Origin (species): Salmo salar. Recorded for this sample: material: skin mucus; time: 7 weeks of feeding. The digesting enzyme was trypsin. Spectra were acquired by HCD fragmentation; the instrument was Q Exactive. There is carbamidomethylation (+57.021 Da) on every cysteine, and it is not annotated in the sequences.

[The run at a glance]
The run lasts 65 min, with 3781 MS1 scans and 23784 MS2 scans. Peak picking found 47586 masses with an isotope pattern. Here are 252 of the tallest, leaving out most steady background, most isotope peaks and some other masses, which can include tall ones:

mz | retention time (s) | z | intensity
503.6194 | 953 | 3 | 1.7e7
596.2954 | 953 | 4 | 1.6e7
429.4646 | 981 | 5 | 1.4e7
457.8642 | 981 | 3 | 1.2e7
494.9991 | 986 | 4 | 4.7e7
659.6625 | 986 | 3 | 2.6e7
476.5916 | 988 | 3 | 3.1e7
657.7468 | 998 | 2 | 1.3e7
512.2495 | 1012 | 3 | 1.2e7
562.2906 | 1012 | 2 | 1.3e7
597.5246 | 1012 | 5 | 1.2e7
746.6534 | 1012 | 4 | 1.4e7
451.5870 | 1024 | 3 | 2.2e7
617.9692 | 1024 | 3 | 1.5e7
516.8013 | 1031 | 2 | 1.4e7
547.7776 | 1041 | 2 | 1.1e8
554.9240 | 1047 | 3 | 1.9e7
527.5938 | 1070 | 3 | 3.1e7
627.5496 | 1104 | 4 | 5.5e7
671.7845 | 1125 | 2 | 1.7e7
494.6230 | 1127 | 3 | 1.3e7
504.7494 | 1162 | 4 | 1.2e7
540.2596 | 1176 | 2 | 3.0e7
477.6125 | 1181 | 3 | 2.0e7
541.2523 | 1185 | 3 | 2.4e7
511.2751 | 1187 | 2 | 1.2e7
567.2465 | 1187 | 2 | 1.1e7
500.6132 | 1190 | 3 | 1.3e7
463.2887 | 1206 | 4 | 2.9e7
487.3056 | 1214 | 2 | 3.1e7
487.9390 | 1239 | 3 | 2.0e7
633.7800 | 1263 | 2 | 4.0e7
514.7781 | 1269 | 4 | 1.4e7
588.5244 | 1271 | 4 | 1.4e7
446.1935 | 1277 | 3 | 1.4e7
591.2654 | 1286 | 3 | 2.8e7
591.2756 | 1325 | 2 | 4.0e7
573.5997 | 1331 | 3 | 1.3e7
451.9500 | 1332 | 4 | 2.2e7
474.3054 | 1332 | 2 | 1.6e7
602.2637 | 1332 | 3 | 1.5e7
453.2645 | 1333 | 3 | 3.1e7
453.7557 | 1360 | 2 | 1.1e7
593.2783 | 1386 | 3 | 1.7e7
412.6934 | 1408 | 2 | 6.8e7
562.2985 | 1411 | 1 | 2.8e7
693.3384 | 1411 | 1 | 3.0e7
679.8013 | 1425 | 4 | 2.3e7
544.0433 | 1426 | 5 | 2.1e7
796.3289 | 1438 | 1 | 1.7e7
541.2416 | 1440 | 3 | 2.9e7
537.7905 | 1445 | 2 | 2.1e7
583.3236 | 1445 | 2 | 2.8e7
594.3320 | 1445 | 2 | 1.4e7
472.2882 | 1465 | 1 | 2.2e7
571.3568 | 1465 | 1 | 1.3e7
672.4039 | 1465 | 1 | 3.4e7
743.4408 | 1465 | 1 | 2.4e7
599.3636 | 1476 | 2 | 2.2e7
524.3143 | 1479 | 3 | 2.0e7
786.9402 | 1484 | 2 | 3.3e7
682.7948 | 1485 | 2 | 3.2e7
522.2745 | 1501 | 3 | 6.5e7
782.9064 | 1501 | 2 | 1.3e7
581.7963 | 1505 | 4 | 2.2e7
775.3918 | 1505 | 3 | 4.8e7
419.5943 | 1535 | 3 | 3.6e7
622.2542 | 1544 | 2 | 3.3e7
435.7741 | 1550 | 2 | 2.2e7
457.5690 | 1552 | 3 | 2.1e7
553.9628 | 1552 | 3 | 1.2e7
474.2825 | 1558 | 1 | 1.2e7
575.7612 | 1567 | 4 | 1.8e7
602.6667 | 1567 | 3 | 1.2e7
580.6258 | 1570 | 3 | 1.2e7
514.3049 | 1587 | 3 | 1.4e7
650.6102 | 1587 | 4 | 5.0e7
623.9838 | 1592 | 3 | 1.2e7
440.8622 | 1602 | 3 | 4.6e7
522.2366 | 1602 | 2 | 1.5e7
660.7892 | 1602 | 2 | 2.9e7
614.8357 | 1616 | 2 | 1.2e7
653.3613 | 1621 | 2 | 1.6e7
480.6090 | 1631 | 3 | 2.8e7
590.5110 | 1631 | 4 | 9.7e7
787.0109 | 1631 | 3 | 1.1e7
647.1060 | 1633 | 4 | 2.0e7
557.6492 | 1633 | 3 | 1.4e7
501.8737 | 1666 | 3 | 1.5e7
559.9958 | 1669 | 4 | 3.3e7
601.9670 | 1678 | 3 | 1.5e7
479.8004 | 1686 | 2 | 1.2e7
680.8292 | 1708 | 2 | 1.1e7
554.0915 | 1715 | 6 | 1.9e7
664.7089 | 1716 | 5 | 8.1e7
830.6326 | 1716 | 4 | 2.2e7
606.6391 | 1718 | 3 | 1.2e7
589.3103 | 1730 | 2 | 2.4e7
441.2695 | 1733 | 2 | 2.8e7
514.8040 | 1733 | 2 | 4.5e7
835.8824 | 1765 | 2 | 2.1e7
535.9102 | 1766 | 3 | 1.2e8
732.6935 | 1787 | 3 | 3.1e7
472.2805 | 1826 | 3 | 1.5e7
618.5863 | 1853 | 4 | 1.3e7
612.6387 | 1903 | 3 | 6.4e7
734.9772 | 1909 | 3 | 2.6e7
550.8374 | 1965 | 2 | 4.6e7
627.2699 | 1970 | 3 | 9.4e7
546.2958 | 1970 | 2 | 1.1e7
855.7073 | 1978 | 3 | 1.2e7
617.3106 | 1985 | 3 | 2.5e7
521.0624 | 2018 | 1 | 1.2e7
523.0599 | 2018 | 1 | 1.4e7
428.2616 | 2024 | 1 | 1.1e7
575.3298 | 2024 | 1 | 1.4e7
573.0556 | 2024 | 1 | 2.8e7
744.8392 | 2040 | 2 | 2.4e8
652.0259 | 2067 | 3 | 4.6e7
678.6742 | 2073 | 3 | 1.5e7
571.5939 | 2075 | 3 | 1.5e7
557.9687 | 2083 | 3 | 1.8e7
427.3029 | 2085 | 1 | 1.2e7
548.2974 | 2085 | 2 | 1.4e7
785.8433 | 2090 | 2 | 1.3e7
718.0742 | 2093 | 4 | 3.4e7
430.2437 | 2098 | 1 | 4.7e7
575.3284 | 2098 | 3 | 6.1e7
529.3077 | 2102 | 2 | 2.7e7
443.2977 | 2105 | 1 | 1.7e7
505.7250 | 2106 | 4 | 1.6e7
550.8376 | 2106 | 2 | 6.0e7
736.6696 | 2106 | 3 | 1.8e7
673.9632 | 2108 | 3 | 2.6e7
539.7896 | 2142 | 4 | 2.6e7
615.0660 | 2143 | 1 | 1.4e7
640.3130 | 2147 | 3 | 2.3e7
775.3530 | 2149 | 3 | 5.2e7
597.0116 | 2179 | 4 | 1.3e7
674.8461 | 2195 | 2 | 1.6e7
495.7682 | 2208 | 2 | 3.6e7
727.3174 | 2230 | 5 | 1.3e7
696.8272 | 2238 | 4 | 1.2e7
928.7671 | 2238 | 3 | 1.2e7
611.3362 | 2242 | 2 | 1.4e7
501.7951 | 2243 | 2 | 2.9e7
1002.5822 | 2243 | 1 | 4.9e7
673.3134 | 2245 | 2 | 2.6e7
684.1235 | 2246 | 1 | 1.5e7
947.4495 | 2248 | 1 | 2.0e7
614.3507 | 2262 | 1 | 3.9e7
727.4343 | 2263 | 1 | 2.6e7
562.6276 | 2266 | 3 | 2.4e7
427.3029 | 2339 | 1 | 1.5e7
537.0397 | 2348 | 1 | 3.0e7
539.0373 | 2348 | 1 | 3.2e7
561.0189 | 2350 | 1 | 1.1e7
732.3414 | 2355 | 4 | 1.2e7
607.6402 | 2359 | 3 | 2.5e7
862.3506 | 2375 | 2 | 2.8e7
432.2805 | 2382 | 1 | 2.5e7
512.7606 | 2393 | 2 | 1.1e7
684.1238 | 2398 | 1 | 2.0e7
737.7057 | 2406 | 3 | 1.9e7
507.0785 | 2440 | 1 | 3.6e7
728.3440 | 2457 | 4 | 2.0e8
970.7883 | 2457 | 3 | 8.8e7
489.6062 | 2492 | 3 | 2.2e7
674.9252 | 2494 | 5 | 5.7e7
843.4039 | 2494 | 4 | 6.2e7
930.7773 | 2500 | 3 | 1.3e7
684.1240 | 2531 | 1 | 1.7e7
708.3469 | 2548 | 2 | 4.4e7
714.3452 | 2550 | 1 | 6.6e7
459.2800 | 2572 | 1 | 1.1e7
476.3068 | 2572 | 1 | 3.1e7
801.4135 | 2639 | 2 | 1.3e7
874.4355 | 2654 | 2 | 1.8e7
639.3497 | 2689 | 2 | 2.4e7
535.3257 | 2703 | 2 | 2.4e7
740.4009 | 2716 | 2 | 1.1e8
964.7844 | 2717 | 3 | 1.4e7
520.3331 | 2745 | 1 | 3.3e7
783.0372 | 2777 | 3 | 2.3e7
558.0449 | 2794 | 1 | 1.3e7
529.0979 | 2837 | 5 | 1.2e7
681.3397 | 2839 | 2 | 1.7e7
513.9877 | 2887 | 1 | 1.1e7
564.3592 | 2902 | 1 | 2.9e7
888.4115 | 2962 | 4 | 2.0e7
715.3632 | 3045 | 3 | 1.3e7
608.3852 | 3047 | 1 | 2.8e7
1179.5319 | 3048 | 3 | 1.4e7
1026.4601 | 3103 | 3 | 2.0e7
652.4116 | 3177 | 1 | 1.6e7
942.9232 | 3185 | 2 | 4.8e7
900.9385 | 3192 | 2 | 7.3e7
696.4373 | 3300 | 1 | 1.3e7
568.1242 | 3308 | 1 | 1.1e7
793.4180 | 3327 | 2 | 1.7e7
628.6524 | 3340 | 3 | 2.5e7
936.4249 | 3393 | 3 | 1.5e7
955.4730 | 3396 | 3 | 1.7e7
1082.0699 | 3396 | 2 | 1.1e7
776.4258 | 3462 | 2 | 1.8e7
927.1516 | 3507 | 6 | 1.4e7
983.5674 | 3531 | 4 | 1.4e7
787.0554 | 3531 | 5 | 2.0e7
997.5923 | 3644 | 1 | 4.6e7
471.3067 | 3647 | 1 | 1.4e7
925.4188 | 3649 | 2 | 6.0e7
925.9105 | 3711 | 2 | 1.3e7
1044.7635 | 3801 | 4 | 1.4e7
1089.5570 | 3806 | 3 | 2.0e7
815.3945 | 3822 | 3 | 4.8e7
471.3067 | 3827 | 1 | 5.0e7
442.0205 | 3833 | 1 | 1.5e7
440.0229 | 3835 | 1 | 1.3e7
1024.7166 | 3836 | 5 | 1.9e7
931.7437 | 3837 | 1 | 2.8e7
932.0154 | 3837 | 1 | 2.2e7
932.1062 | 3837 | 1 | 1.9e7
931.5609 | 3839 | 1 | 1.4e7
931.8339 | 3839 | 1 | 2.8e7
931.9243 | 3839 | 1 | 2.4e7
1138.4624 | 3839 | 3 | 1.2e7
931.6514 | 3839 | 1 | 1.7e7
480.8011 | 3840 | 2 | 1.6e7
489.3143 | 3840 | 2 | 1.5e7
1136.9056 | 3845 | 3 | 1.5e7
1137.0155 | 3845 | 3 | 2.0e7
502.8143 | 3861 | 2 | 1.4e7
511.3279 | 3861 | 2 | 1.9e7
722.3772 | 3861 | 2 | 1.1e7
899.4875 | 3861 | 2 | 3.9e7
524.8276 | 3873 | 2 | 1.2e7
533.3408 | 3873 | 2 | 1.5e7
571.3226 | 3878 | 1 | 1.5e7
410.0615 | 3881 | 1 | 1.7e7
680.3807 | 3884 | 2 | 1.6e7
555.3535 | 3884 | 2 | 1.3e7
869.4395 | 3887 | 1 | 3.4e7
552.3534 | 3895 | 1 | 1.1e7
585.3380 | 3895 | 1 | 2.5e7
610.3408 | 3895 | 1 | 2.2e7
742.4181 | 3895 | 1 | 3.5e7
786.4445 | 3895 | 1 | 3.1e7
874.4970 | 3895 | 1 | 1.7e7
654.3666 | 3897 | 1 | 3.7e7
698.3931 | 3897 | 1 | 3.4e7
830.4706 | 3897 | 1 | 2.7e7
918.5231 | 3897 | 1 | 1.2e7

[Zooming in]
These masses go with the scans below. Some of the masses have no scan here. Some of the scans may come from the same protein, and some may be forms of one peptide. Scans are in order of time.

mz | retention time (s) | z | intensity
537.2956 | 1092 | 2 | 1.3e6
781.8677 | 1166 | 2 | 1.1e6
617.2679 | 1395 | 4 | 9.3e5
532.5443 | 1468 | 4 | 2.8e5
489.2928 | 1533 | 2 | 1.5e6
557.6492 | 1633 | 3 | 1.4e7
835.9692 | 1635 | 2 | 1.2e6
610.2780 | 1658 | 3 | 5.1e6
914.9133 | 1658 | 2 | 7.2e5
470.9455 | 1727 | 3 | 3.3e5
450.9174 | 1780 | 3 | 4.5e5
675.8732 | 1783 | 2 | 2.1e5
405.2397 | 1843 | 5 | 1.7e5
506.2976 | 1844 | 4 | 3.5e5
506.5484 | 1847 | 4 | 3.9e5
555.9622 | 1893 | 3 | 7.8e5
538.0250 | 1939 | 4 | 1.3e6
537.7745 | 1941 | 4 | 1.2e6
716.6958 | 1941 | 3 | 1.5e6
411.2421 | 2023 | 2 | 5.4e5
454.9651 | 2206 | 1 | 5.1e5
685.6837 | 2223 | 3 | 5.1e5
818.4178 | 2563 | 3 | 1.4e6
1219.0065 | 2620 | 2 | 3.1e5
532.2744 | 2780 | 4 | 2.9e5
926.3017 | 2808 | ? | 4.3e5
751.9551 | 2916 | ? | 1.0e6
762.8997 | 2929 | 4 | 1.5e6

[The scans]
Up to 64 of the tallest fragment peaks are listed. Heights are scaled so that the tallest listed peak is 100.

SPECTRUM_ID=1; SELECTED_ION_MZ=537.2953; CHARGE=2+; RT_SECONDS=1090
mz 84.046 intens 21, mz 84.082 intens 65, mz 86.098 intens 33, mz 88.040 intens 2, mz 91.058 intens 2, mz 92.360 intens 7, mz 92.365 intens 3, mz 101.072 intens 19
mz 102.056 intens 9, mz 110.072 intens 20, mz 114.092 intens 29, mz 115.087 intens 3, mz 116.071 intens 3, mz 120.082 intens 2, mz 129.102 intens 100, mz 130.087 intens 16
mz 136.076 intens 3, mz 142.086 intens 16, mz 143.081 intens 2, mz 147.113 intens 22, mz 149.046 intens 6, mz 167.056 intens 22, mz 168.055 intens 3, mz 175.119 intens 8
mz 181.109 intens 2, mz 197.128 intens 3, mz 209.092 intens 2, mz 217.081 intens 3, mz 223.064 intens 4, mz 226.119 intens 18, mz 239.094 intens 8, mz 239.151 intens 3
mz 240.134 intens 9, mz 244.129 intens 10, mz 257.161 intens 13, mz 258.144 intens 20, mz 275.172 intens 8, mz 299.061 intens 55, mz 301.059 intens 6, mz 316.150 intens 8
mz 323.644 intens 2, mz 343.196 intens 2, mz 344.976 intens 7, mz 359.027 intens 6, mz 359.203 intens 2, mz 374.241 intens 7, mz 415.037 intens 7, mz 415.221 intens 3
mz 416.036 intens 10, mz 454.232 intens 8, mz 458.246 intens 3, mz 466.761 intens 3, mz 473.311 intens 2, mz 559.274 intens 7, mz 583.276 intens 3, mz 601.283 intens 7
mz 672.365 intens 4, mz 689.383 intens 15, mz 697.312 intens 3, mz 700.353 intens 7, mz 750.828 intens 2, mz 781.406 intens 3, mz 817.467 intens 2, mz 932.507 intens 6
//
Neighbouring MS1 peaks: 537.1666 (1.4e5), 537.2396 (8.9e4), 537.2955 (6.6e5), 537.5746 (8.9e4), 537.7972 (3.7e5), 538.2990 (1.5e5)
Ion assignments:
* 129.102 = y1-H2O+
* 84.082 = immonium K-NH3
* 114.092 = a1+
* 147.113 = y1+
* 84.046 = immonium E-H2O
* 258.144 = y2-NH3+
* 101.072 = immonium Q
* 142.086 = b1+
* 130.087 = y1-NH3+
* 689.383 = y6+
* 257.161 = y2-H2O+
* 102.056 = immonium E
* 454.232 = b4-H2O+
* 275.172 = y2+
* 316.150 = SEV internal
* 374.241 = y3+
* 700.353 = b6+
* 601.283 = b5+
* 932.507 = y8+
* 466.761 = y8++
* 781.406 = b7-H2O+
* 458.246 = y8-NH3++
* 583.276 = b5-H2O+
* 415.221 = SEVV internal
* 473.311 = y4+
* 88.040 = immonium D
Top candidate: (ac)-VDKSEVVQK - 0.99
Protein: 14-3-3 protein beta/alpha-A (LOC106600193, A0ABM3EAP0)

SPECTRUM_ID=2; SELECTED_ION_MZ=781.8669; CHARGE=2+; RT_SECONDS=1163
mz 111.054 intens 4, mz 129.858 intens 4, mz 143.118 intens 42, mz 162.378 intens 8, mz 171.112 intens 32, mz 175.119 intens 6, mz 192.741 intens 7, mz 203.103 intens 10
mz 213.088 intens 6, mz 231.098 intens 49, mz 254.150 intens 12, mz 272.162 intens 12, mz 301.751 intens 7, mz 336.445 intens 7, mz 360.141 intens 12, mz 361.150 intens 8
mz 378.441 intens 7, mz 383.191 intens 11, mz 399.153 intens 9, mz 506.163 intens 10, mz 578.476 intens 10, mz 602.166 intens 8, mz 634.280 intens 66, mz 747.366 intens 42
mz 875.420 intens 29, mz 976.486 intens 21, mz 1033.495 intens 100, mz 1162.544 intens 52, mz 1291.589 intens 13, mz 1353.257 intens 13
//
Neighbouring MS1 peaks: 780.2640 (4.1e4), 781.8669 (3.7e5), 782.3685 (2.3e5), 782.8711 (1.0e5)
Ion assignments:
* 1033.495 = y9+
* 634.280 = y5+
* 1162.544 = y10+
* 231.098 = TE internal
* 747.366 = y6+
* 143.118 = a2+
* 171.112 = b2+
* 875.420 = y7+
* 976.486 = y8+
* 1291.589 = y11+
* 254.150 = b3-H2O+
* 360.141 = TEE internal
* 272.162 = b3+
* 383.191 = b4-H2O+
* 203.103 = TE-CO internal
* 175.119 = y1+
* 213.088 = TE-H2O internal
Top candidate: AVTEEGTQLSNEER - 0.99
Protein: 14-3-3 protein beta/alpha-A (LOC106600193, A0ABM3EAP0)

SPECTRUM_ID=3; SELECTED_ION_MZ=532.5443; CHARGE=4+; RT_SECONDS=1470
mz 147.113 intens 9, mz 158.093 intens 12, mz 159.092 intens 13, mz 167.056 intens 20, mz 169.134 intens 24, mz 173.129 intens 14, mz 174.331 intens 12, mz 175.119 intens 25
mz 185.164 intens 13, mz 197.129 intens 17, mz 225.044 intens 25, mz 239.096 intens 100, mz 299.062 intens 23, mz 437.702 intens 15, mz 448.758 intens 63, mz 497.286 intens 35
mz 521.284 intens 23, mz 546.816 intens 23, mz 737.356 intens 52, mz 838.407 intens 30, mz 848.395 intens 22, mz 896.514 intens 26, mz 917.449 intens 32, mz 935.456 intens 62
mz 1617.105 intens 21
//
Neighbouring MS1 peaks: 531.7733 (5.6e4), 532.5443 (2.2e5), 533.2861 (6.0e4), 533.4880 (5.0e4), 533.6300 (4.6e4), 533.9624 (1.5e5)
Ion assignments:
* 448.758 = b9++
* 935.456 = y8+
* 737.356 = y6+
* 497.286 = b10++
* 917.449 = y8-H2O+
* 838.407 = y7+
* 896.514 = b9+
* 175.119 = y1+
* 169.134 = PV-CO internal
* 521.284 = y4+
* 546.816 = b11++
* 197.129 = PV internal
* 158.093 = y1-NH3+
Top candidate: KFGKHGGAIPVVPTSEFQAR isolated at M+1 - 0.90
Protein: Glutamate dehydrogenase 1, mitochondrial (DHE3, B5X1B8)

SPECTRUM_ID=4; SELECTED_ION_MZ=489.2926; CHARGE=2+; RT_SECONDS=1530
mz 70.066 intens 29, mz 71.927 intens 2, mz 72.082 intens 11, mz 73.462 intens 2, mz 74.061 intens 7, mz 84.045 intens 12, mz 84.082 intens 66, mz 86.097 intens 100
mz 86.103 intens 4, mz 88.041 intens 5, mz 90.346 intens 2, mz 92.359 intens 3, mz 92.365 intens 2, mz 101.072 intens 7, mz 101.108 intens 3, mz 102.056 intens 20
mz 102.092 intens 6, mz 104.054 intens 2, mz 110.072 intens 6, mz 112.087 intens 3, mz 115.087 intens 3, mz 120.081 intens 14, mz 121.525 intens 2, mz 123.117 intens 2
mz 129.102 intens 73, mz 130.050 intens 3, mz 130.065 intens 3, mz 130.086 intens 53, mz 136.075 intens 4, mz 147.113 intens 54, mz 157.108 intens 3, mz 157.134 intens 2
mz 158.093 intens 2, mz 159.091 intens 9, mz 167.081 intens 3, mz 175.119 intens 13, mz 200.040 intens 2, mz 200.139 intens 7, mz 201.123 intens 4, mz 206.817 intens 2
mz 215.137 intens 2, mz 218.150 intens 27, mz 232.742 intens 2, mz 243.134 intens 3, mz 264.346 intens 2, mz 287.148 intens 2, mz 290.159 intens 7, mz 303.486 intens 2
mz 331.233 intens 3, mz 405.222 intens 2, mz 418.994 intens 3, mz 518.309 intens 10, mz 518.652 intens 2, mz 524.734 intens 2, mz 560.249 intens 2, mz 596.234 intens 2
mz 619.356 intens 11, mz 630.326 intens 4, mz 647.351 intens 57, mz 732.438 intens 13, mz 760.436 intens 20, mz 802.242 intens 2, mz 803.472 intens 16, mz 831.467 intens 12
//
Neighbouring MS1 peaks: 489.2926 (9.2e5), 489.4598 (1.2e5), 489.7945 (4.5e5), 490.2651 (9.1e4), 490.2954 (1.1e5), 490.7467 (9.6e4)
Ion assignments:
* 86.097 = immonium L/I
* 129.102 = y1-H2O+
* 84.082 = immonium K-NH3
* 647.351 = b5+
* 147.113 = y1+
* 130.086 = y1-NH3+
* 218.150 = y2+
* 102.056 = immonium E
* 760.436 = b6+
* 803.472 = y7-H2O+
* 120.081 = immonium F
* 732.438 = a6+
* 84.045 = immonium E-H2O
* 831.467 = b7+
* 619.356 = a5+
* 518.309 = b4+
* 74.061 = immonium T
* 200.139 = y2-H2O+
* 201.123 = y2-NH3+
* 630.326 = b5-NH3+
* 331.233 = y3+
* 112.087 = immonium R-NH3
* 101.108 = immonium K
* 243.134 = IE internal
* 405.222 = b3+
* 215.137 = TI internal
* 287.148 = b2-NH3+
Top candidate: RFTIELAK - 0.98
Protein: Glutamate dehydrogenase 1, mitochondrial (DHE3, B5X1B8)

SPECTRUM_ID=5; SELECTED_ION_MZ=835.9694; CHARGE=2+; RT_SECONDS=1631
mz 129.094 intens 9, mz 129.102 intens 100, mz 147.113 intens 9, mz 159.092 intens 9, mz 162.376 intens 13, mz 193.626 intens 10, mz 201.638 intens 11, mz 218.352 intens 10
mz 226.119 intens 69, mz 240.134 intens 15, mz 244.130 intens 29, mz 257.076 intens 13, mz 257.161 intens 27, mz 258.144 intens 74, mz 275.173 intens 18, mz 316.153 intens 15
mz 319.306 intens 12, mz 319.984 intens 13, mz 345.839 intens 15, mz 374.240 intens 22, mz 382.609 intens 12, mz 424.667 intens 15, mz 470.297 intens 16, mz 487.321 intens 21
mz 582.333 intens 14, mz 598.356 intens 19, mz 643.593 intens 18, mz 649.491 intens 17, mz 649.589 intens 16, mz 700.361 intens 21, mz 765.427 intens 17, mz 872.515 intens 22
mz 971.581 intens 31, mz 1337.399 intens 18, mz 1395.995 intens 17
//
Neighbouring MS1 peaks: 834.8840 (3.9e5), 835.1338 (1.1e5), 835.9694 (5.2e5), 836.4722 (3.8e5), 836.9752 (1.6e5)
Compared with scan 1, this peptide measures about 597.35 Da heavier. The peaks in common include scan 1's b6+, y1+, y2+ and y3+. Moved by the same mass, divided by the ion's charge: scan 1's y8++ to 765.427 (y13++ here).
Ion assignments:
* 129.102 = y1-H2O+
* 258.144 = y2-NH3+
* 971.581 = y8+
* 257.161 = y2-H2O+
* 872.515 = y7+
* 374.240 = y3+
* 487.321 = y4+
* 700.361 = b6+
* 598.356 = y5-H2O+
* 275.173 = y2+
* 765.427 = y13++
* 470.297 = y4-NH3+
* 147.113 = y1+
Top candidate: (ac)-VDKSEVVQKELVQK - 0.99
Protein: 14-3-3 protein beta/alpha-A (LOC106600193, A0ABM3EAP0)

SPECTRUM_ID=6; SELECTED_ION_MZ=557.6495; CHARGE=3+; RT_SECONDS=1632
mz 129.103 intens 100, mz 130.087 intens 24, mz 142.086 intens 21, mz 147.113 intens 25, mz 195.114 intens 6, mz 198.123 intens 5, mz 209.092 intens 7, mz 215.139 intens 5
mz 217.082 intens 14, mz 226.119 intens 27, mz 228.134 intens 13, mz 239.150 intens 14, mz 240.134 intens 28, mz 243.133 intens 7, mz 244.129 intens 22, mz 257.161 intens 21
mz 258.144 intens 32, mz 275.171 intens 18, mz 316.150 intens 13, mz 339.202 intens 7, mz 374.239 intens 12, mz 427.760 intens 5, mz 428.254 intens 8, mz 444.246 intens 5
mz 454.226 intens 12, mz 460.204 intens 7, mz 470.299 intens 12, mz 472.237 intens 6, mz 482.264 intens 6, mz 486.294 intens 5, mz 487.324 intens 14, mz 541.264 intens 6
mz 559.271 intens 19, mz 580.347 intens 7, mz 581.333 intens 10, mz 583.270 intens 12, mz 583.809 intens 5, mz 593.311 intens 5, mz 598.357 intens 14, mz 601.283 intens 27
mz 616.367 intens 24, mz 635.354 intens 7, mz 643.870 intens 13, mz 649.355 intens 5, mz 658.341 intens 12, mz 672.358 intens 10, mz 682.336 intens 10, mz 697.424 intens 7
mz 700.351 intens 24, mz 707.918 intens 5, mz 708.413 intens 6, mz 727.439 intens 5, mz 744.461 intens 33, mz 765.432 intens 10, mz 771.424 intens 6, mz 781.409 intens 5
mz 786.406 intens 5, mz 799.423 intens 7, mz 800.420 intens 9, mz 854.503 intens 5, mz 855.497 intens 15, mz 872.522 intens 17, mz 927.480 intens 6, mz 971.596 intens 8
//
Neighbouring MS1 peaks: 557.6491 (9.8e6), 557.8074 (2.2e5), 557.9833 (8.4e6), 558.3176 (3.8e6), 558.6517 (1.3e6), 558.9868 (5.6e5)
The same neutral mass as scan 5, in a different charge state and at about the same time. The peaks in common include that scan's b6+, y1+, y2+, y3+, y4+, y7+, y8+ and y13++.
Ion assignments:
* 129.103 = y1-H2O+
* 744.461 = y6+
* 258.144 = y2-NH3+
* 601.283 = b5+
* 147.113 = y1+
* 700.351 = b6+
* 616.367 = y5+
* 130.087 = y1-NH3+
* 244.129 = DK internal
* 142.086 = b1+
* 257.161 = y2-H2O+
* 275.171 = y2+
* 872.522 = y7+
* 855.497 = y7-NH3+
* 217.082 = SE internal
* 487.324 = y4+
* 598.357 = y5-H2O+
* 228.134 = VQ internal
* 643.870 = y11++
* 316.150 = SEV internal
* 374.239 = y3+
* 583.270 = b5-H2O+
* 470.299 = y4-NH3+
* 454.226 = b4-H2O+
* 682.336 = b6-H2O+
* 765.432 = y13++
* 672.358 = a6+
* 428.254 = y7-NH3++
* 971.596 = y8+
* 799.423 = b7+
* 635.354 = y11-NH3++
* 243.133 = EL internal
* 460.204 = DKSE internal
* 708.413 = y12++ 13C
* 472.237 = b4+
* 927.480 = b8+
* 771.424 = a7+
* 727.439 = y6-NH3+
* 583.809 = b10-H2O++
* 781.409 = b7-H2O+
* 427.760 = y7-H2O++
* 444.246 = a4+
* 707.918 = y12++
* 486.294 = y8++
* 854.503 = y7-H2O+
* 649.355 = b11++
* 215.139 = EL-CO internal
Top candidate: (ac)-VDKSEVVQKELVQK - 0.99
Protein: 14-3-3 protein beta/alpha-A (LOC106600193, A0ABM3EAP0)

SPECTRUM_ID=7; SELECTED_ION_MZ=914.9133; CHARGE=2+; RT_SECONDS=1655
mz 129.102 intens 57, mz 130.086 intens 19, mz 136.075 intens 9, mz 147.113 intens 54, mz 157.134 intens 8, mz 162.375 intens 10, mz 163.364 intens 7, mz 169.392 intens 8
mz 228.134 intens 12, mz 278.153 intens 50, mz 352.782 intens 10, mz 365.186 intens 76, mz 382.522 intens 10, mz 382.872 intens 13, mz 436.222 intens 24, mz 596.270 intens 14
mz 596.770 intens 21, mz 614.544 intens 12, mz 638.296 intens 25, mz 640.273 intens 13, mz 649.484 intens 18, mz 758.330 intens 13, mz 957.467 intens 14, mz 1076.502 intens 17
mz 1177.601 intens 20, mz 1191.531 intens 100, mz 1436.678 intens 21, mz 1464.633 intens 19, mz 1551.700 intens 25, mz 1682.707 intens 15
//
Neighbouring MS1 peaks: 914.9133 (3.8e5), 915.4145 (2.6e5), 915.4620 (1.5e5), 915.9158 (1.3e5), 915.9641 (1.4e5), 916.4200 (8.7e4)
Ion assignments:
* 1191.531 = b10+
* 365.186 = y3+
* 129.102 = y1-H2O+
* 147.113 = y1+
* 278.153 = y2+
* 638.296 = y6+
* 1551.700 = b14+
* 436.222 = y4+
* 1464.633 = b13+
* 130.086 = y1-NH3+
* 1076.502 = b9+
* 1682.707 = b15+
* 596.270 = b10++
* 758.330 = y13++
* 136.075 = immonium Y
* 157.134 = a2+
Top candidate: LAEQAERYDDMAASMK - 0.90
Protein: 14-3-3 protein beta/alpha-A (LOC106600193, A0ABM3EAP0)

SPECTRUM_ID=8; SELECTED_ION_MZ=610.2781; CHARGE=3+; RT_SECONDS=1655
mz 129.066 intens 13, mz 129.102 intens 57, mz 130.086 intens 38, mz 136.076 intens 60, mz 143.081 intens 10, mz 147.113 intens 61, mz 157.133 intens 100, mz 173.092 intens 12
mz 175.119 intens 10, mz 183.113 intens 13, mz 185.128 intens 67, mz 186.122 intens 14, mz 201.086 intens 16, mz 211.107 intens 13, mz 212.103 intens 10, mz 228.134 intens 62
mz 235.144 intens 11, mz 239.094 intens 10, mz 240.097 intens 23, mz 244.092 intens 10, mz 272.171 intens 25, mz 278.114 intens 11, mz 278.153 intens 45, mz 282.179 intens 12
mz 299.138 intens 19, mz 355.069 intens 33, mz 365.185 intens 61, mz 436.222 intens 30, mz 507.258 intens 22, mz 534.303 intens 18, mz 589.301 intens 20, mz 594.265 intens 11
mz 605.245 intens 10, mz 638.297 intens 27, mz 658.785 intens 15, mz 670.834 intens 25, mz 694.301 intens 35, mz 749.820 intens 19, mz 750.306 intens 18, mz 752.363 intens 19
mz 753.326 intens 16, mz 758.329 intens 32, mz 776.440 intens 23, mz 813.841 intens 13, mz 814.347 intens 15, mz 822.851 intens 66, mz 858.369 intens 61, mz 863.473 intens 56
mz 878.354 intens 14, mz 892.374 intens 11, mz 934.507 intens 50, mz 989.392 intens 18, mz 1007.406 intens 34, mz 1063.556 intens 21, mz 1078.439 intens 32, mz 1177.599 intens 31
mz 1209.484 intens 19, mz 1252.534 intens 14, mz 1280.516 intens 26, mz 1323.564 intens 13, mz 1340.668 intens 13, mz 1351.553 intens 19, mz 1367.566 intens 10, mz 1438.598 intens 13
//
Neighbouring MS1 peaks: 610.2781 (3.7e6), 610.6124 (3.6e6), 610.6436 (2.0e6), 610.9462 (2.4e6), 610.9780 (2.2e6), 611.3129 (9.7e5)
The same neutral mass as scan 7, at another charge and at about the same time. The peaks in common include scan 7's y1+, y2+, y3+, y4+, y6+ and y13++.
Ion assignments:
* 157.133 = a2+
* 185.128 = b2+
* 822.851 = y14++
* 858.369 = y15++
* 365.185 = y3+
* 147.113 = y1+
* 136.076 = immonium Y
* 129.102 = y1-H2O+
* 278.153 = y2+
* 130.086 = y1-NH3+
* 694.301 = y12++
* 758.329 = y13++
* 436.222 = y4+
* 638.297 = y6+
* 507.258 = y5+
* 749.820 = y13-NH3++
* 201.086 = AE internal
* 753.326 = y7+
* 814.347 = y14-NH3++
* 658.785 = y11++
* 813.841 = y14-H2O++
* 173.092 = AE-CO internal
* 594.265 = y10++
* 143.081 = AA internal
Top candidate: LAEQAERYDDMAASMK - 0.98
Protein: 14-3-3 protein beta/alpha-A (LOC106600193, A0ABM3EAP0)
Probably co-isolated: INVYYNEASGGKYVPR [z=3] - y1+ 175.119, b2+ 228.134, y2+ 272.171, y4+ 534.303, y7+ 776.440, y8+ 863.473, y9+ 934.507, y10+ 1063.556, y11+ 1177.599

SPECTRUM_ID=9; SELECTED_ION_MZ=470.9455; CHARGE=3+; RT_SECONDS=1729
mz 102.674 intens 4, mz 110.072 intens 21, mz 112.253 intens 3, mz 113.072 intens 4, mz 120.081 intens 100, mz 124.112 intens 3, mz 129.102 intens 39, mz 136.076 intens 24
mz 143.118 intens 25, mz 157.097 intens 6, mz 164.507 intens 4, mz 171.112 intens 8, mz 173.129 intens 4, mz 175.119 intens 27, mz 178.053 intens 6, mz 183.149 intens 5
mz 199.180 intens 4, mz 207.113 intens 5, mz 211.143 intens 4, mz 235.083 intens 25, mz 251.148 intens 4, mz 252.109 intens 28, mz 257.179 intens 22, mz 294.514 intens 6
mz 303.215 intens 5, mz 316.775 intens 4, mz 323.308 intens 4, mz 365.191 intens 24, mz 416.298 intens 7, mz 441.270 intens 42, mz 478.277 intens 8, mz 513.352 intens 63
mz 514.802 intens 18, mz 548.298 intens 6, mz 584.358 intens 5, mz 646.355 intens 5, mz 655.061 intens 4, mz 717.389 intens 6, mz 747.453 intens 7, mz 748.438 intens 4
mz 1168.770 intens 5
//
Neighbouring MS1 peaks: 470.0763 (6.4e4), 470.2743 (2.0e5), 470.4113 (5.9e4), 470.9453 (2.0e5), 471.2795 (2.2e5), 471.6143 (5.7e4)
Ion assignments:
* 120.081 = immonium F
* 513.352 = y4+
* 252.109 = b2+
* 175.119 = y1+
* 235.083 = b2-NH3+
* 365.191 = b3+
* 257.179 = y4++
* 110.072 = immonium H
* 478.277 = b4+
* 416.298 = y3+
* 747.453 = y6+
* 183.149 = PI-CO internal
* 303.215 = y2+
* 211.143 = PI internal
Top candidate: NHILSVSFPIKR - 0.99
Protein: Glutamate dehydrogenase 1, mitochondrial (DHE3, B5X1B8)

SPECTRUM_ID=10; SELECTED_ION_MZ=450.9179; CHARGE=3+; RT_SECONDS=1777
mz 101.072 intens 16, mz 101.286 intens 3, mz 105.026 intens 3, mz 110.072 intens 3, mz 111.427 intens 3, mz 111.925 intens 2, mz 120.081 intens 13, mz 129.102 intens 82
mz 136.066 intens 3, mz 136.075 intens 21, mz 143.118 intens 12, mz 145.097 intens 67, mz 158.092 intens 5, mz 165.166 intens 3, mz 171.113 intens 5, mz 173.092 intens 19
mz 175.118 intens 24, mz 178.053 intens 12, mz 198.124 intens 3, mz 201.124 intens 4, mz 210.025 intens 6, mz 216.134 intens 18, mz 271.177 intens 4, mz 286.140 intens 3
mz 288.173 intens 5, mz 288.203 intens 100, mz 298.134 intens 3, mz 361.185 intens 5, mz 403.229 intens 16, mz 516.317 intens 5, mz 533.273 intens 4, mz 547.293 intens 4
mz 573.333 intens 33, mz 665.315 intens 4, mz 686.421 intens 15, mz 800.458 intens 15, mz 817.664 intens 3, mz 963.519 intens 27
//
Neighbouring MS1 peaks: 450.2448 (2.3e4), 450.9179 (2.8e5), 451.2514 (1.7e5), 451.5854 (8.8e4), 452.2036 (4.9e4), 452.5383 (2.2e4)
Ion assignments:
* 288.203 = y2+
* 145.097 = a2+
* 573.333 = y5+
* 963.519 = y8+
* 175.118 = y1+
* 136.075 = immonium Y
* 173.092 = b2+
* 216.134 = SK internal
* 403.229 = y3+
* 800.458 = y7+
* 686.421 = y6+
* 143.118 = LG-CO internal
* 158.092 = y1-NH3+
* 171.113 = LG internal
* 516.317 = y4+
* 665.315 = b6+
* 271.177 = y2-NH3+
* 533.273 = b5-H2O+
* 286.140 = GLD internal
* 198.124 = SK-H2O internal
Top candidate: TASKYNLGLDLR - 0.99
Protein: a variant or close relative of Glutamate dehydrogenase 1, mitochondrial (DHE3, B5X1B8)

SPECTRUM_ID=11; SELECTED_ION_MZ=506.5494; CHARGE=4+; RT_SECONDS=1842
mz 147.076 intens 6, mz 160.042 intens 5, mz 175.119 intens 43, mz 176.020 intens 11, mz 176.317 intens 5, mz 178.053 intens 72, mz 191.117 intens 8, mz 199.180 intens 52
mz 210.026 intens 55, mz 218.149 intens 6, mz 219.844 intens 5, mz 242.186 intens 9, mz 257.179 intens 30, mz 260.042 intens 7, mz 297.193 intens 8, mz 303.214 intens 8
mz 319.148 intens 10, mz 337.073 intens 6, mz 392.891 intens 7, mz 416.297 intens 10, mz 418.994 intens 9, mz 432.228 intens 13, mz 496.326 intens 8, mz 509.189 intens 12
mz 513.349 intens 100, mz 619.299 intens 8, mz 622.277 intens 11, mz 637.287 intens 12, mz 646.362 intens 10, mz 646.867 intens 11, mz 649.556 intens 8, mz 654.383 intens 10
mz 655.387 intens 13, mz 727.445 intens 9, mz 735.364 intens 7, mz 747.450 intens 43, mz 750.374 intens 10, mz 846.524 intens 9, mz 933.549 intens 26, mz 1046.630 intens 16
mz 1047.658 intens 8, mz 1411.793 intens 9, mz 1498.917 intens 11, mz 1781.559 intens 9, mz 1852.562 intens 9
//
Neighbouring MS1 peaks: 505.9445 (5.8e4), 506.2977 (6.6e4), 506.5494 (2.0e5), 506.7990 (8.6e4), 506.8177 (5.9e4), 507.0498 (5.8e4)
Ion assignments:
* 513.349 = y4+
* 199.180 = a2+
* 175.119 = y1+
* 747.450 = y6+
* 257.179 = y4++
* 933.549 = y8+
* 1046.630 = y9+
* 432.228 = b7++
* 509.189 = PCNH internal
* 622.277 = PCNHI internal
* 416.297 = y3+
* 242.186 = IK internal
* 846.524 = y7+
* 496.326 = y4-NH3+
* 303.214 = y2+
* 735.364 = PCNHIL internal
* 392.891 = b10+++
* 218.149 = b4-NH3++
Top candidate: IIKPCNHILSVSFPIKR isolated at M+1 - 0.99
Protein: Glutamate dehydrogenase 1, mitochondrial (DHE3, B5X1B8)

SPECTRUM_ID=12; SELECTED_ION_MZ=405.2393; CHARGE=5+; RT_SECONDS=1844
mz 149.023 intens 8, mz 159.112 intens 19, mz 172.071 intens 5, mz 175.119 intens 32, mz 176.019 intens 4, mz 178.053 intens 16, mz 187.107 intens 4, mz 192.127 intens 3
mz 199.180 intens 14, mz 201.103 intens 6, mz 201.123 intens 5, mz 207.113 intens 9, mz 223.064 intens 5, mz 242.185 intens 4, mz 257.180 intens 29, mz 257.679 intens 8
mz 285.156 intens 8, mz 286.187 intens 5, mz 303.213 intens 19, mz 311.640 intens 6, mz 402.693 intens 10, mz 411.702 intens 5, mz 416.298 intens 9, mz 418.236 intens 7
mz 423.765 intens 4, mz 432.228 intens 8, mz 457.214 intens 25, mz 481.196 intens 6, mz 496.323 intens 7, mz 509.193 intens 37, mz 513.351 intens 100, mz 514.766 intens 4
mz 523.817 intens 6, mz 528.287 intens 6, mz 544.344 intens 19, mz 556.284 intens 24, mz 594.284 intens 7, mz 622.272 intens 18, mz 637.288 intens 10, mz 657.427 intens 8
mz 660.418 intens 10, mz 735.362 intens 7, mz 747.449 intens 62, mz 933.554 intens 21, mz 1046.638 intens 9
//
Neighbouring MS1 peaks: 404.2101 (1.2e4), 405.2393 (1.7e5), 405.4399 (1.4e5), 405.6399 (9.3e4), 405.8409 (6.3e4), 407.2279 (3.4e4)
Relative to scan 9, this peptide measures about 611.35 Da heavier. Recurring here: that scan's y1+, y2+, y3+, y4+, y4++ and y6+.
Ion assignments:
* 513.351 = y4+
* 747.449 = y6+
* 509.193 = PCNH internal
* 175.119 = y1+
* 257.180 = y4++
* 933.554 = y8+
* 159.112 = SV-CO internal
* 303.213 = y2+
* 622.272 = PCNHI internal
* 199.180 = a2+
* 660.418 = y5+
* 1046.638 = y9+
* 416.298 = y3+
* 432.228 = b7++
* 735.362 = PCNHIL internal
* 496.323 = y4-NH3+
* 523.817 = y9++
* 286.187 = y2-NH3+
* 201.123 = LS internal
* 423.765 = y7++
* 187.107 = SV internal
* 242.185 = IK internal
Top candidate: IIKPCNHILSVSFPIKR - 0.99
Protein: Glutamate dehydrogenase 1, mitochondrial (DHE3, B5X1B8)

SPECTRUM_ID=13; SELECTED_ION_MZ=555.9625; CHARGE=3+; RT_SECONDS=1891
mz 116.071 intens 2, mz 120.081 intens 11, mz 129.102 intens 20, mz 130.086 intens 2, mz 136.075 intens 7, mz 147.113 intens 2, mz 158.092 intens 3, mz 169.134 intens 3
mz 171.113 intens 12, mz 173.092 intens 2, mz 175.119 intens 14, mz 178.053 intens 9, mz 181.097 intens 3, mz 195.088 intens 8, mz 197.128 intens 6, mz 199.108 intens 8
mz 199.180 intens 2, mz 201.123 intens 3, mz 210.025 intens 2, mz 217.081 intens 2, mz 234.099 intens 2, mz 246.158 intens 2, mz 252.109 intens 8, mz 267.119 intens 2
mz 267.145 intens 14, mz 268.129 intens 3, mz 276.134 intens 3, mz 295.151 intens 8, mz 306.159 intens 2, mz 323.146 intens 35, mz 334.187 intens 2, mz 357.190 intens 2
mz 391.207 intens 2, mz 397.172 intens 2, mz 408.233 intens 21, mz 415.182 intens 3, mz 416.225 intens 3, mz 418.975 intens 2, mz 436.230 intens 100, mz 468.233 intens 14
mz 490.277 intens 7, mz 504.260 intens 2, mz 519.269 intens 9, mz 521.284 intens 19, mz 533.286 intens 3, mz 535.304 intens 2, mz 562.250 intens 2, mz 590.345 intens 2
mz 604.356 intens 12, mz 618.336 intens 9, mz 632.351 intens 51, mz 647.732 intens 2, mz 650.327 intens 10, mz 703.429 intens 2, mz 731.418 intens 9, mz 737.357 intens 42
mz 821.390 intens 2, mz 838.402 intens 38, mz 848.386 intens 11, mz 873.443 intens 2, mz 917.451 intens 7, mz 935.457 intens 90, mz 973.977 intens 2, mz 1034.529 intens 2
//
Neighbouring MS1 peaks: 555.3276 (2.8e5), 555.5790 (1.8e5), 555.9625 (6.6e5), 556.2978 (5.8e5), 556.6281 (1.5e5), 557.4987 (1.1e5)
Ion assignments:
* 436.230 = b5+
* 935.457 = y8+
* 632.351 = b7+
* 737.357 = y6+
* 838.402 = y7+
* 323.146 = b4+
* 408.233 = a5+
* 521.284 = y4+
* 468.233 = y8++
* 267.145 = b6++
* 175.119 = y1+
* 171.113 = PT-CO internal
* 604.356 = a7+
* 120.081 = immonium F
* 650.327 = y5+
* 731.418 = b8+
* 199.108 = PT internal
* 252.109 = b3+
* 195.088 = b2+
* 295.151 = a4+
* 917.451 = y8-H2O+
* 197.128 = PV internal
* 181.097 = PT-H2O internal
* 169.134 = PV-CO internal
* 415.182 = PTSE internal
* 158.092 = y1-NH3+
* 533.286 = b6+
* 276.134 = FQ internal
* 234.099 = b3-H2O+
* 217.081 = SE internal
* 562.250 = PTSEF internal
* 1034.529 = y9+
* 703.429 = a8+
* 246.158 = y2+
* 357.190 = y3-NH3+
* 504.260 = y4-NH3+
Top candidate: HGGAIPVVPTSEFQAR - 0.99
Protein: Glutamate dehydrogenase 1, mitochondrial (DHE3, B5X1B8)

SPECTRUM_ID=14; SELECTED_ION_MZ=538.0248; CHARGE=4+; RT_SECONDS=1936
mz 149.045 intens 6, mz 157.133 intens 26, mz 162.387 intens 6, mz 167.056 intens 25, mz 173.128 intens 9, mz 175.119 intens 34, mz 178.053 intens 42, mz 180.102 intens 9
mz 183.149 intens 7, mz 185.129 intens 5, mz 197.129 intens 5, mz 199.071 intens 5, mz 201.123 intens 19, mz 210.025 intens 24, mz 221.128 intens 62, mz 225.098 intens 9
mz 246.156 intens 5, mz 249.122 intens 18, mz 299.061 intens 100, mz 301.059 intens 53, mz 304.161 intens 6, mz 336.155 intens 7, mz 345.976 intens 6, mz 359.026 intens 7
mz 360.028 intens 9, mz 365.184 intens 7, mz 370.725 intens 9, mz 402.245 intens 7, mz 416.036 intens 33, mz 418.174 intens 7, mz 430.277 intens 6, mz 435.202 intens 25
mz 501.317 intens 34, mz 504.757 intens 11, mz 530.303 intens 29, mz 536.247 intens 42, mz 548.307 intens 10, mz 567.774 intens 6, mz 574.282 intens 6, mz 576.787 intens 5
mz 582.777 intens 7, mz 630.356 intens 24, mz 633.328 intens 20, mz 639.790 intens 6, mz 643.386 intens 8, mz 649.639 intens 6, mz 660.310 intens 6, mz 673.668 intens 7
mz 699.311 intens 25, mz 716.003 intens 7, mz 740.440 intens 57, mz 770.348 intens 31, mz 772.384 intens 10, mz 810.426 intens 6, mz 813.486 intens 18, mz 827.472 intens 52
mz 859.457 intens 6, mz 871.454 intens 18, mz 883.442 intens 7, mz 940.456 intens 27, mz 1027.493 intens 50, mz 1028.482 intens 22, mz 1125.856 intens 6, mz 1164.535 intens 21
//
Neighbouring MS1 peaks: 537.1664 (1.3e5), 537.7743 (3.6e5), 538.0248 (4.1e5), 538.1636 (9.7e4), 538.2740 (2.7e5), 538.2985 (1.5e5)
Ion assignments:
* 1027.493 = y9+
* 536.247 = y4+
* 175.119 = y1+
* 770.348 = y6+
* 940.456 = y8+
* 157.133 = a2+
* 699.311 = y5+
* 435.202 = y3+
* 1164.535 = y10+
* 633.328 = b13++
* 772.384 = b8+
* 883.442 = y7+
* 336.155 = AYT internal
* 582.777 = y10++
* 418.174 = y3-NH3+
* 810.426 = y14++
* 304.161 = y2+
* 185.129 = b2+
Top candidate: IAGASEKDIVHSGLAYTMER isolated at M+1 - 0.99
Protein: Glutamate dehydrogenase 1, mitochondrial (DHE3, B5X1B8)

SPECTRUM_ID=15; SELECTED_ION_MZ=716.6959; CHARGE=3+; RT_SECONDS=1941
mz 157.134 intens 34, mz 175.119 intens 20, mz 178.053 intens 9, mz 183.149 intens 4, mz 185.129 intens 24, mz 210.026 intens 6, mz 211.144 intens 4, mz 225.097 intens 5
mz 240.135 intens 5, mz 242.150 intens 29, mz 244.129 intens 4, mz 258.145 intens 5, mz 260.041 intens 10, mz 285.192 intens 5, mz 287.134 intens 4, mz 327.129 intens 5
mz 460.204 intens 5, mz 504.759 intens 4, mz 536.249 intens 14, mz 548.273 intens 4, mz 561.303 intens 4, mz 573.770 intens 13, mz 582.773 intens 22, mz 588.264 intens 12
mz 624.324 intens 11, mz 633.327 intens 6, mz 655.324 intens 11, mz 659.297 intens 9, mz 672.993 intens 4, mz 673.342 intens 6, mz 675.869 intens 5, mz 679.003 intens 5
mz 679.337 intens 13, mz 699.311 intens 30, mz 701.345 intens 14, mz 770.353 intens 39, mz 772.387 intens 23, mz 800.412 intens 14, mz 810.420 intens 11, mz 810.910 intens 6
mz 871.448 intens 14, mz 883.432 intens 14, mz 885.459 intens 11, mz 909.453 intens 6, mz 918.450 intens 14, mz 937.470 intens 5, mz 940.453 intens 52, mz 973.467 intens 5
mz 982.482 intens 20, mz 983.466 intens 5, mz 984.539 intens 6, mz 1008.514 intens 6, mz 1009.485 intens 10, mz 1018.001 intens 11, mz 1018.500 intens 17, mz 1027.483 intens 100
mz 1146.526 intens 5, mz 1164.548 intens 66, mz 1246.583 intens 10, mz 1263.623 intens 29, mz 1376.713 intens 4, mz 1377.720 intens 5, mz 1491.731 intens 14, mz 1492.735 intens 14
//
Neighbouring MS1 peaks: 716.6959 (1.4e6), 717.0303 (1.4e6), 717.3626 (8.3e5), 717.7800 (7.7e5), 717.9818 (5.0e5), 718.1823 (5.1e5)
Ion assignments:
* 1027.483 = y9+
* 1164.548 = y10+
* 940.453 = y8+
* 770.353 = y6+
* 157.134 = a2+
* 699.311 = y5+
* 242.150 = b3+
* 1263.623 = y11+
* 185.129 = b2+
* 772.387 = b8+
* 582.773 = y10++
* 175.119 = y1+
* 982.482 = y18++
* 1018.500 = y19++ 13C
* 1492.735 = y13+ 13C
* 536.249 = y4+
* 918.450 = y16++
* 883.432 = y7+
* 1491.731 = y13+
* 573.770 = y10-H2O++
* 1018.001 = y19++
* 885.459 = b9+
* 655.324 = y18+++
* 810.420 = y14++
* 624.324 = b13-H2O++
* 1009.485 = y9-H2O+
* 1246.583 = y11-NH3+
* 984.539 = b10+
* 633.327 = b13++
* 909.453 = y16-H2O++
* 240.135 = EK-H2O internal
* 973.467 = y18-H2O++
* 1146.526 = y10-H2O+
* 679.003 = y19+++
* 225.097 = HS internal
* 258.145 = EK internal
* 1377.720 = y12+ 13C
* 460.204 = SEKD internal
* 1376.713 = y12+
* 561.303 = b11++
* 244.129 = KD internal
* 287.134 = y2-NH3+
Top candidate: IAGASEKDIVHSGLAYTMER - 0.99
Protein: Glutamate dehydrogenase 1, mitochondrial (DHE3, B5X1B8)

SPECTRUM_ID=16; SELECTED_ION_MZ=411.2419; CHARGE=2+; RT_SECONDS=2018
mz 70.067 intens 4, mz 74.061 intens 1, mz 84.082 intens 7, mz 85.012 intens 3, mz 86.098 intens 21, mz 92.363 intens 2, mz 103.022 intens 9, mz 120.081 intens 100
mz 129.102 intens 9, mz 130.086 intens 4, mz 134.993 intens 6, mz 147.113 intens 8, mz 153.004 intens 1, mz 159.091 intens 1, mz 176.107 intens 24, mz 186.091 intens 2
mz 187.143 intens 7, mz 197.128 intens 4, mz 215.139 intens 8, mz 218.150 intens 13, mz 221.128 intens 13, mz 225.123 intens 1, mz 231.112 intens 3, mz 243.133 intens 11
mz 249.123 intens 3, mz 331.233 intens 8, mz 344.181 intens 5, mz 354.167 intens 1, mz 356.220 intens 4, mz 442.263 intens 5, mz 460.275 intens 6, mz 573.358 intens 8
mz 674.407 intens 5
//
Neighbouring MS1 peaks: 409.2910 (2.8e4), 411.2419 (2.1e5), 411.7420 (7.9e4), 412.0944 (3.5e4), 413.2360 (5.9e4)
Relative to scan 4, the neutral mass is about 156.10 Da lighter. Shared peaks include scan 4's y1+, y2+ and y3+. Moved by the same mass: that scan's b3+ to 249.123 (b2+ here).
Ion assignments:
* 120.081 = immonium F
* 86.098 = immonium L/I
* 218.150 = y2+
* 221.128 = a2+
* 243.133 = IE internal
* 129.102 = y1-H2O+
* 147.113 = y1+
* 215.139 = TI internal
* 331.233 = y3+
* 573.358 = y5+
* 187.143 = TI-CO internal
* 84.082 = immonium K-NH3
* 460.275 = y4+
* 344.181 = TIE internal
* 674.407 = y6+
* 442.263 = y4-H2O+
* 130.086 = y1-NH3+
* 356.220 = IEL internal
* 197.128 = TI-H2O internal
* 249.123 = b2+
* 231.112 = b2-H2O+
* 225.123 = IE-H2O internal
Top candidate: FTIELAK - 0.99
Protein: Glutamate dehydrogenase 1, mitochondrial (DHE3, B5X1B8)

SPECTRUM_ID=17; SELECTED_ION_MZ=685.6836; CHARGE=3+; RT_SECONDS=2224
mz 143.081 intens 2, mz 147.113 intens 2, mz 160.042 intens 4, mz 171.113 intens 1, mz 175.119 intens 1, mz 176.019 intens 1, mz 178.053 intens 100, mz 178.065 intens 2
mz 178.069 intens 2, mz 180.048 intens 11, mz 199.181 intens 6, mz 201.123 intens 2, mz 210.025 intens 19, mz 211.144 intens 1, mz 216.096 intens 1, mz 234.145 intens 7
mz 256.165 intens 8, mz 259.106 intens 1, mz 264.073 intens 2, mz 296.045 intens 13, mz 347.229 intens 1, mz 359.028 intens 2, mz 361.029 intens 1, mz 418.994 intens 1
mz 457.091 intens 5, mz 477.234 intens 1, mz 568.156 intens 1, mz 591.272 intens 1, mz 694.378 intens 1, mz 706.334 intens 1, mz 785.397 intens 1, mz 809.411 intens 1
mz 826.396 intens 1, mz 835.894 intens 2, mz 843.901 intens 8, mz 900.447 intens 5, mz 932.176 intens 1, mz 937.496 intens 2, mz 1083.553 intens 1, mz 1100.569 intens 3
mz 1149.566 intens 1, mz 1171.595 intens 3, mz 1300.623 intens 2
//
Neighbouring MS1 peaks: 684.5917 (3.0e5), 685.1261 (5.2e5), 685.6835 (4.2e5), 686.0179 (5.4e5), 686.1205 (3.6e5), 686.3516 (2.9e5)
Ion assignments:
* 843.901 = y15++
* 256.165 = b3+
* 234.145 = y2+
* 900.447 = y16++
* 1171.595 = y10+
* 1100.569 = y9+
* 143.081 = b2+
* 147.113 = y1+
* 937.496 = y8+
* 347.229 = y3+
* 706.334 = y12-NH3++
* 259.106 = GNS internal
* 809.411 = y7+
* 694.378 = y6+
* 477.234 = FEIS internal
Top candidate: AAIIGNSQEAYKDAFEISK - 0.99
Protein: 14-3-3 protein beta/alpha-A (LOC106600193, A0ABM3EAP0)

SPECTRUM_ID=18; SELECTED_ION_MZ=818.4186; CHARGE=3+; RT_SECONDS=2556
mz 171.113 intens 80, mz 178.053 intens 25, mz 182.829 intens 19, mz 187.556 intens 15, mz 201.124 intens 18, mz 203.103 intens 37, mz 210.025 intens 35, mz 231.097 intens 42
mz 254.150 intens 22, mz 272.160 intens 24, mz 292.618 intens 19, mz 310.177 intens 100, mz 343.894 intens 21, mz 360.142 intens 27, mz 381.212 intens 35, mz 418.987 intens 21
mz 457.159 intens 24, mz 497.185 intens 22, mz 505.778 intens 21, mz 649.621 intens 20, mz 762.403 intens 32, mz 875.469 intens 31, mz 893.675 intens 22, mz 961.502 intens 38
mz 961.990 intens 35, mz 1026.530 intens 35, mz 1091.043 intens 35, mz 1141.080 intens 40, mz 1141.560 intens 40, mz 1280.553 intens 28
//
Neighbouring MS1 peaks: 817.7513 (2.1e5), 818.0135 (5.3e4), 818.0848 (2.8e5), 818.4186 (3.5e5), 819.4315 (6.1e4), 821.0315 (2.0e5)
Ion assignments:
* 310.177 = y2+
* 171.113 = b2+
* 231.097 = TE internal
* 1141.560 = y20++
* 203.103 = TE-CO internal
* 1091.043 = y19++
* 1026.530 = y18++
* 961.990 = y17++
* 381.212 = y3+
* 360.142 = TEE internal
* 272.160 = b3+
* 254.150 = b3-H2O+
* 201.124 = VT internal
Top candidate: AVTEEGTQLSNEERN(deam)LLSVAYK isolated at M+1 - 0.35; alternatively AVTEEGTQLSNEERNLLSVAYK isolated at M+2 - 0.25; alternatively AVTEEGTQLSN(deam)EERNLLSVAYK isolated at M+1 - 0.20; alternatively AVTEEGTQ(deam)LSNEERNLLSVAYK isolated at M+1 - 0.05
The extra dalton could be deamidation or an isotope peak.
Protein: 14-3-3 protein beta/alpha-A (LOC106600193, A0ABM3EAP0)

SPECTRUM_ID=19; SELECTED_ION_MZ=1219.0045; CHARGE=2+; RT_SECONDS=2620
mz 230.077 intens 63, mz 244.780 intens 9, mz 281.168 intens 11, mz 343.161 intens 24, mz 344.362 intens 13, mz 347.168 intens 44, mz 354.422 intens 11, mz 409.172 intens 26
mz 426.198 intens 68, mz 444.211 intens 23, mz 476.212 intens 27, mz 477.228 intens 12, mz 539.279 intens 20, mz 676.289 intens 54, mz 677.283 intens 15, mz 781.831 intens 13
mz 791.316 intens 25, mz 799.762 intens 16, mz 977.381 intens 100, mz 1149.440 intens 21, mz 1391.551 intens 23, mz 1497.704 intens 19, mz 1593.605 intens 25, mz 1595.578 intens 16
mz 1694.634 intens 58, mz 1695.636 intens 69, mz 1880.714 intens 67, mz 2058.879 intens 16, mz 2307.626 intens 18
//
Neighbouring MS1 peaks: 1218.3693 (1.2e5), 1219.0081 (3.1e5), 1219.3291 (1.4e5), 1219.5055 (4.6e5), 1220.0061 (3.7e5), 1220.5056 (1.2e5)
Ion assignments:
* 977.381 = y9+
* 1695.636 = y16+ 13C
* 426.198 = b4-H2O+
* 1880.714 = y17+
* 230.077 = b2+
* 1694.634 = y16+
* 676.289 = y6+
* 347.168 = y3+
* 476.212 = y4+
* 791.316 = y7+
* 1593.605 = y15+
* 343.161 = b3+
* 444.211 = b4+
* 1149.440 = y11+
* 539.279 = b5-H2O+
Top candidate: DNLTLWTSDNQGDGEDAEEGRD - 0.99
Protein: 14-3-3 protein beta/alpha-A (LOC106600193, A0ABM3EAP0)

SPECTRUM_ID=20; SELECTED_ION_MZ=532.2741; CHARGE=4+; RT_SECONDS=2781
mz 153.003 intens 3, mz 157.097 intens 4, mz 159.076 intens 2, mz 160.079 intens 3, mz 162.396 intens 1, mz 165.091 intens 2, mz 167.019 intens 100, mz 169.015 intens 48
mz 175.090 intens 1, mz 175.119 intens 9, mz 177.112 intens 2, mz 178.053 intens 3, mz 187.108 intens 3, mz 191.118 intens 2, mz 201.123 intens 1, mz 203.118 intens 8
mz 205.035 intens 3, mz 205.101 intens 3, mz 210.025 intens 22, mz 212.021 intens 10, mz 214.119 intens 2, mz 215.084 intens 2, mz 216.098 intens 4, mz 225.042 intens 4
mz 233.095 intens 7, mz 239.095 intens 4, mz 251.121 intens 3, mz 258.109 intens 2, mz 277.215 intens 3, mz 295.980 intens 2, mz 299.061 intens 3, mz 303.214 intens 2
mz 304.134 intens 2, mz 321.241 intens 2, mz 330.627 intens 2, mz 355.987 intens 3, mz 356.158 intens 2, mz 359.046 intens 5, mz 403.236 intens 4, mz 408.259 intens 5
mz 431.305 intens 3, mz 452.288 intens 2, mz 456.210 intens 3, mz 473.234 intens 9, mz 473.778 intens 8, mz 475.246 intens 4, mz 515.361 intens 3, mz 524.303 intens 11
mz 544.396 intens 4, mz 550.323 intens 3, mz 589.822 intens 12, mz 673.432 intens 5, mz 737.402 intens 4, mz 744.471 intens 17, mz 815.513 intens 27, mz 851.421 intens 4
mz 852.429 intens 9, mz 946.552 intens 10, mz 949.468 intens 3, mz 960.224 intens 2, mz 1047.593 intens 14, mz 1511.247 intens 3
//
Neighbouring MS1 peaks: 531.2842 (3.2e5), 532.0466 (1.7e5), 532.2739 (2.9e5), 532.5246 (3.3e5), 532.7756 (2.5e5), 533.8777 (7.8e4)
Ion assignments:
* 815.513 = y7+
* 744.471 = y6+
* 1047.593 = y9+
* 589.822 = y10++
* 524.303 = y9++
* 946.552 = y8+
* 175.119 = y1+
* 473.234 = b5+
* 473.778 = y8++
* 673.432 = y5+
* 408.259 = y7++
* 544.396 = y4+
* 431.305 = y3+
* 456.210 = b5-NH3+
* 303.214 = y2+
* 159.076 = b2+
* 304.134 = TMA internal
* 356.158 = b4-H2O+
Top candidate: SATNVEQAFMTMAAEIKKR - 0.99
Protein: Ras-related protein ORAB-1-like (RAB1A, C0HBJ4)

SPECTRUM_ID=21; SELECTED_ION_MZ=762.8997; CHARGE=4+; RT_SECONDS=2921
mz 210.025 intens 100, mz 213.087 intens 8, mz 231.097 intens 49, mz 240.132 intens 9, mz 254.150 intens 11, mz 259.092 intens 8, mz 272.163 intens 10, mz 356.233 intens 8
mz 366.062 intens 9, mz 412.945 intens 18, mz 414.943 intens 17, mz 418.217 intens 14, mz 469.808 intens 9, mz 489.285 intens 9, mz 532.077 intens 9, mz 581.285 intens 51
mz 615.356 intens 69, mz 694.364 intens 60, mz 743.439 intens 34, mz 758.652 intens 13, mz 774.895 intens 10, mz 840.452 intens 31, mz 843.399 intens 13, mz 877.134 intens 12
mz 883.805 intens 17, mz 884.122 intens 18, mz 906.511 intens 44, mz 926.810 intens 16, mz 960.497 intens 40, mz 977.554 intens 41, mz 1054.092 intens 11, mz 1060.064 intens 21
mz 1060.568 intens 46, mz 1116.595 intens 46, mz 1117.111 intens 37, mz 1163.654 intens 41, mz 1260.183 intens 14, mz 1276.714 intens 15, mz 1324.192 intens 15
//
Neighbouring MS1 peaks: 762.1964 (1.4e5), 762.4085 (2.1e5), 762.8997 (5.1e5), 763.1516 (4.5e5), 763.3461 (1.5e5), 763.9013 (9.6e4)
Ion assignments:
* 615.356 = y6+
* 1060.568 = y19++ 13C
* 1116.595 = y20++
* 906.511 = y8+
* 977.554 = y9+
* 1163.654 = y11+
* 743.439 = y7+
* 1060.064 = y19++
* 1324.192 = y24++
* 1276.714 = y12+
* 254.150 = b3-H2O+
* 272.163 = b3+
* 489.285 = y9++
Top candidate: AVTEEGTQLSNEERNLLSVAYKNVVGAR isolated at M+1 - 0.90
Protein: 14-3-3 protein beta/alpha-A (LOC106600193, A0ABM3EAP0)

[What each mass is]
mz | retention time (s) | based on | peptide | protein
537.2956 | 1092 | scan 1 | (ac)-VDKSEVVQK | 14-3-3 protein beta/alpha-A (A0ABM3EAP0)
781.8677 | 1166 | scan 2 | AVTEEGTQLSNEER | 14-3-3 protein beta/alpha-A (A0ABM3EAP0)
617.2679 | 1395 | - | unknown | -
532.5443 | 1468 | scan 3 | KFGKHGGAIPVVPTSEFQAR isolated at M+1 | DHE3
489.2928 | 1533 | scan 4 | RFTIELAK | DHE3
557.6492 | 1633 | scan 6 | (ac)-VDKSEVVQKELVQK | 14-3-3 protein beta/alpha-A (A0ABM3EAP0)
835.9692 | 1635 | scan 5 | (ac)-VDKSEVVQKELVQK | 14-3-3 protein beta/alpha-A (A0ABM3EAP0)
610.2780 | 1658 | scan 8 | LAEQAERYDDMAASMK | 14-3-3 protein beta/alpha-A (A0ABM3EAP0)
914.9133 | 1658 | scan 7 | LAEQAERYDDMAASMK | 14-3-3 protein beta/alpha-A (A0ABM3EAP0)
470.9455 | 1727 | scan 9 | NHILSVSFPIKR | DHE3
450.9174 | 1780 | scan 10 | TASKYNLGLDLR | a variant or close relative of DHE3
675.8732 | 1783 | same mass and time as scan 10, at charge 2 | TASKYNLGLDLR | a variant or close relative of DHE3
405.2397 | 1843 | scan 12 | IIKPCNHILSVSFPIKR | DHE3
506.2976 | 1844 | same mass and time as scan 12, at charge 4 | IIKPCNHILSVSFPIKR | DHE3
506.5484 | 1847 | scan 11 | IIKPCNHILSVSFPIKR isolated at M+1 | DHE3
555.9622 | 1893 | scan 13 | HGGAIPVVPTSEFQAR | DHE3
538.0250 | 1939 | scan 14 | IAGASEKDIVHSGLAYTMER isolated at M+1 | DHE3
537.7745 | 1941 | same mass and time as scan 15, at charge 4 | IAGASEKDIVHSGLAYTMER | DHE3
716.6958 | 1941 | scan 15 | IAGASEKDIVHSGLAYTMER | DHE3
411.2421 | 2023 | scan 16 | FTIELAK | DHE3
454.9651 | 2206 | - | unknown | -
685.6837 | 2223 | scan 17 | AAIIGNSQEAYKDAFEISK | 14-3-3 protein beta/alpha-A (A0ABM3EAP0)
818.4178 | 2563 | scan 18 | AVTEEGTQLSNEERN(deam)LLSVAYK isolated at M+1 (uncertain) | 14-3-3 protein beta/alpha-A (A0ABM3EAP0)
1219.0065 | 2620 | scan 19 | DNLTLWTSDNQGDGEDAEEGRD | 14-3-3 protein beta/alpha-A (A0ABM3EAP0)
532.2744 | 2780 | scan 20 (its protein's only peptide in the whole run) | SATNVEQAFMTMAAEIKKR | RAB1A (rests on one peptide)
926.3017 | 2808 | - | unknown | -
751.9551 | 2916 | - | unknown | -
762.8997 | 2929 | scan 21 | AVTEEGTQLSNEERNLLSVAYKNVVGAR isolated at M+1 | 14-3-3 protein beta/alpha-A (A0ABM3EAP0)

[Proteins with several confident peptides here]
- Scans 1, 2, 5, 6, 7, 8, 17, 18, 19 and 21: 8 peptides of 14-3-3 protein beta/alpha-A (LOC106600193, A0ABM3EAP0). These scans cover residues 2-15, 18-61, 145-163 and 229-250 of its 250 residues.
- Scans 3, 4, 9, 10, 11, 12, 13, 14, 15 and 16: 8 peptides of Glutamate dehydrogenase 1, mitochondrial (DHE3, B5X1B8) or of its close relatives.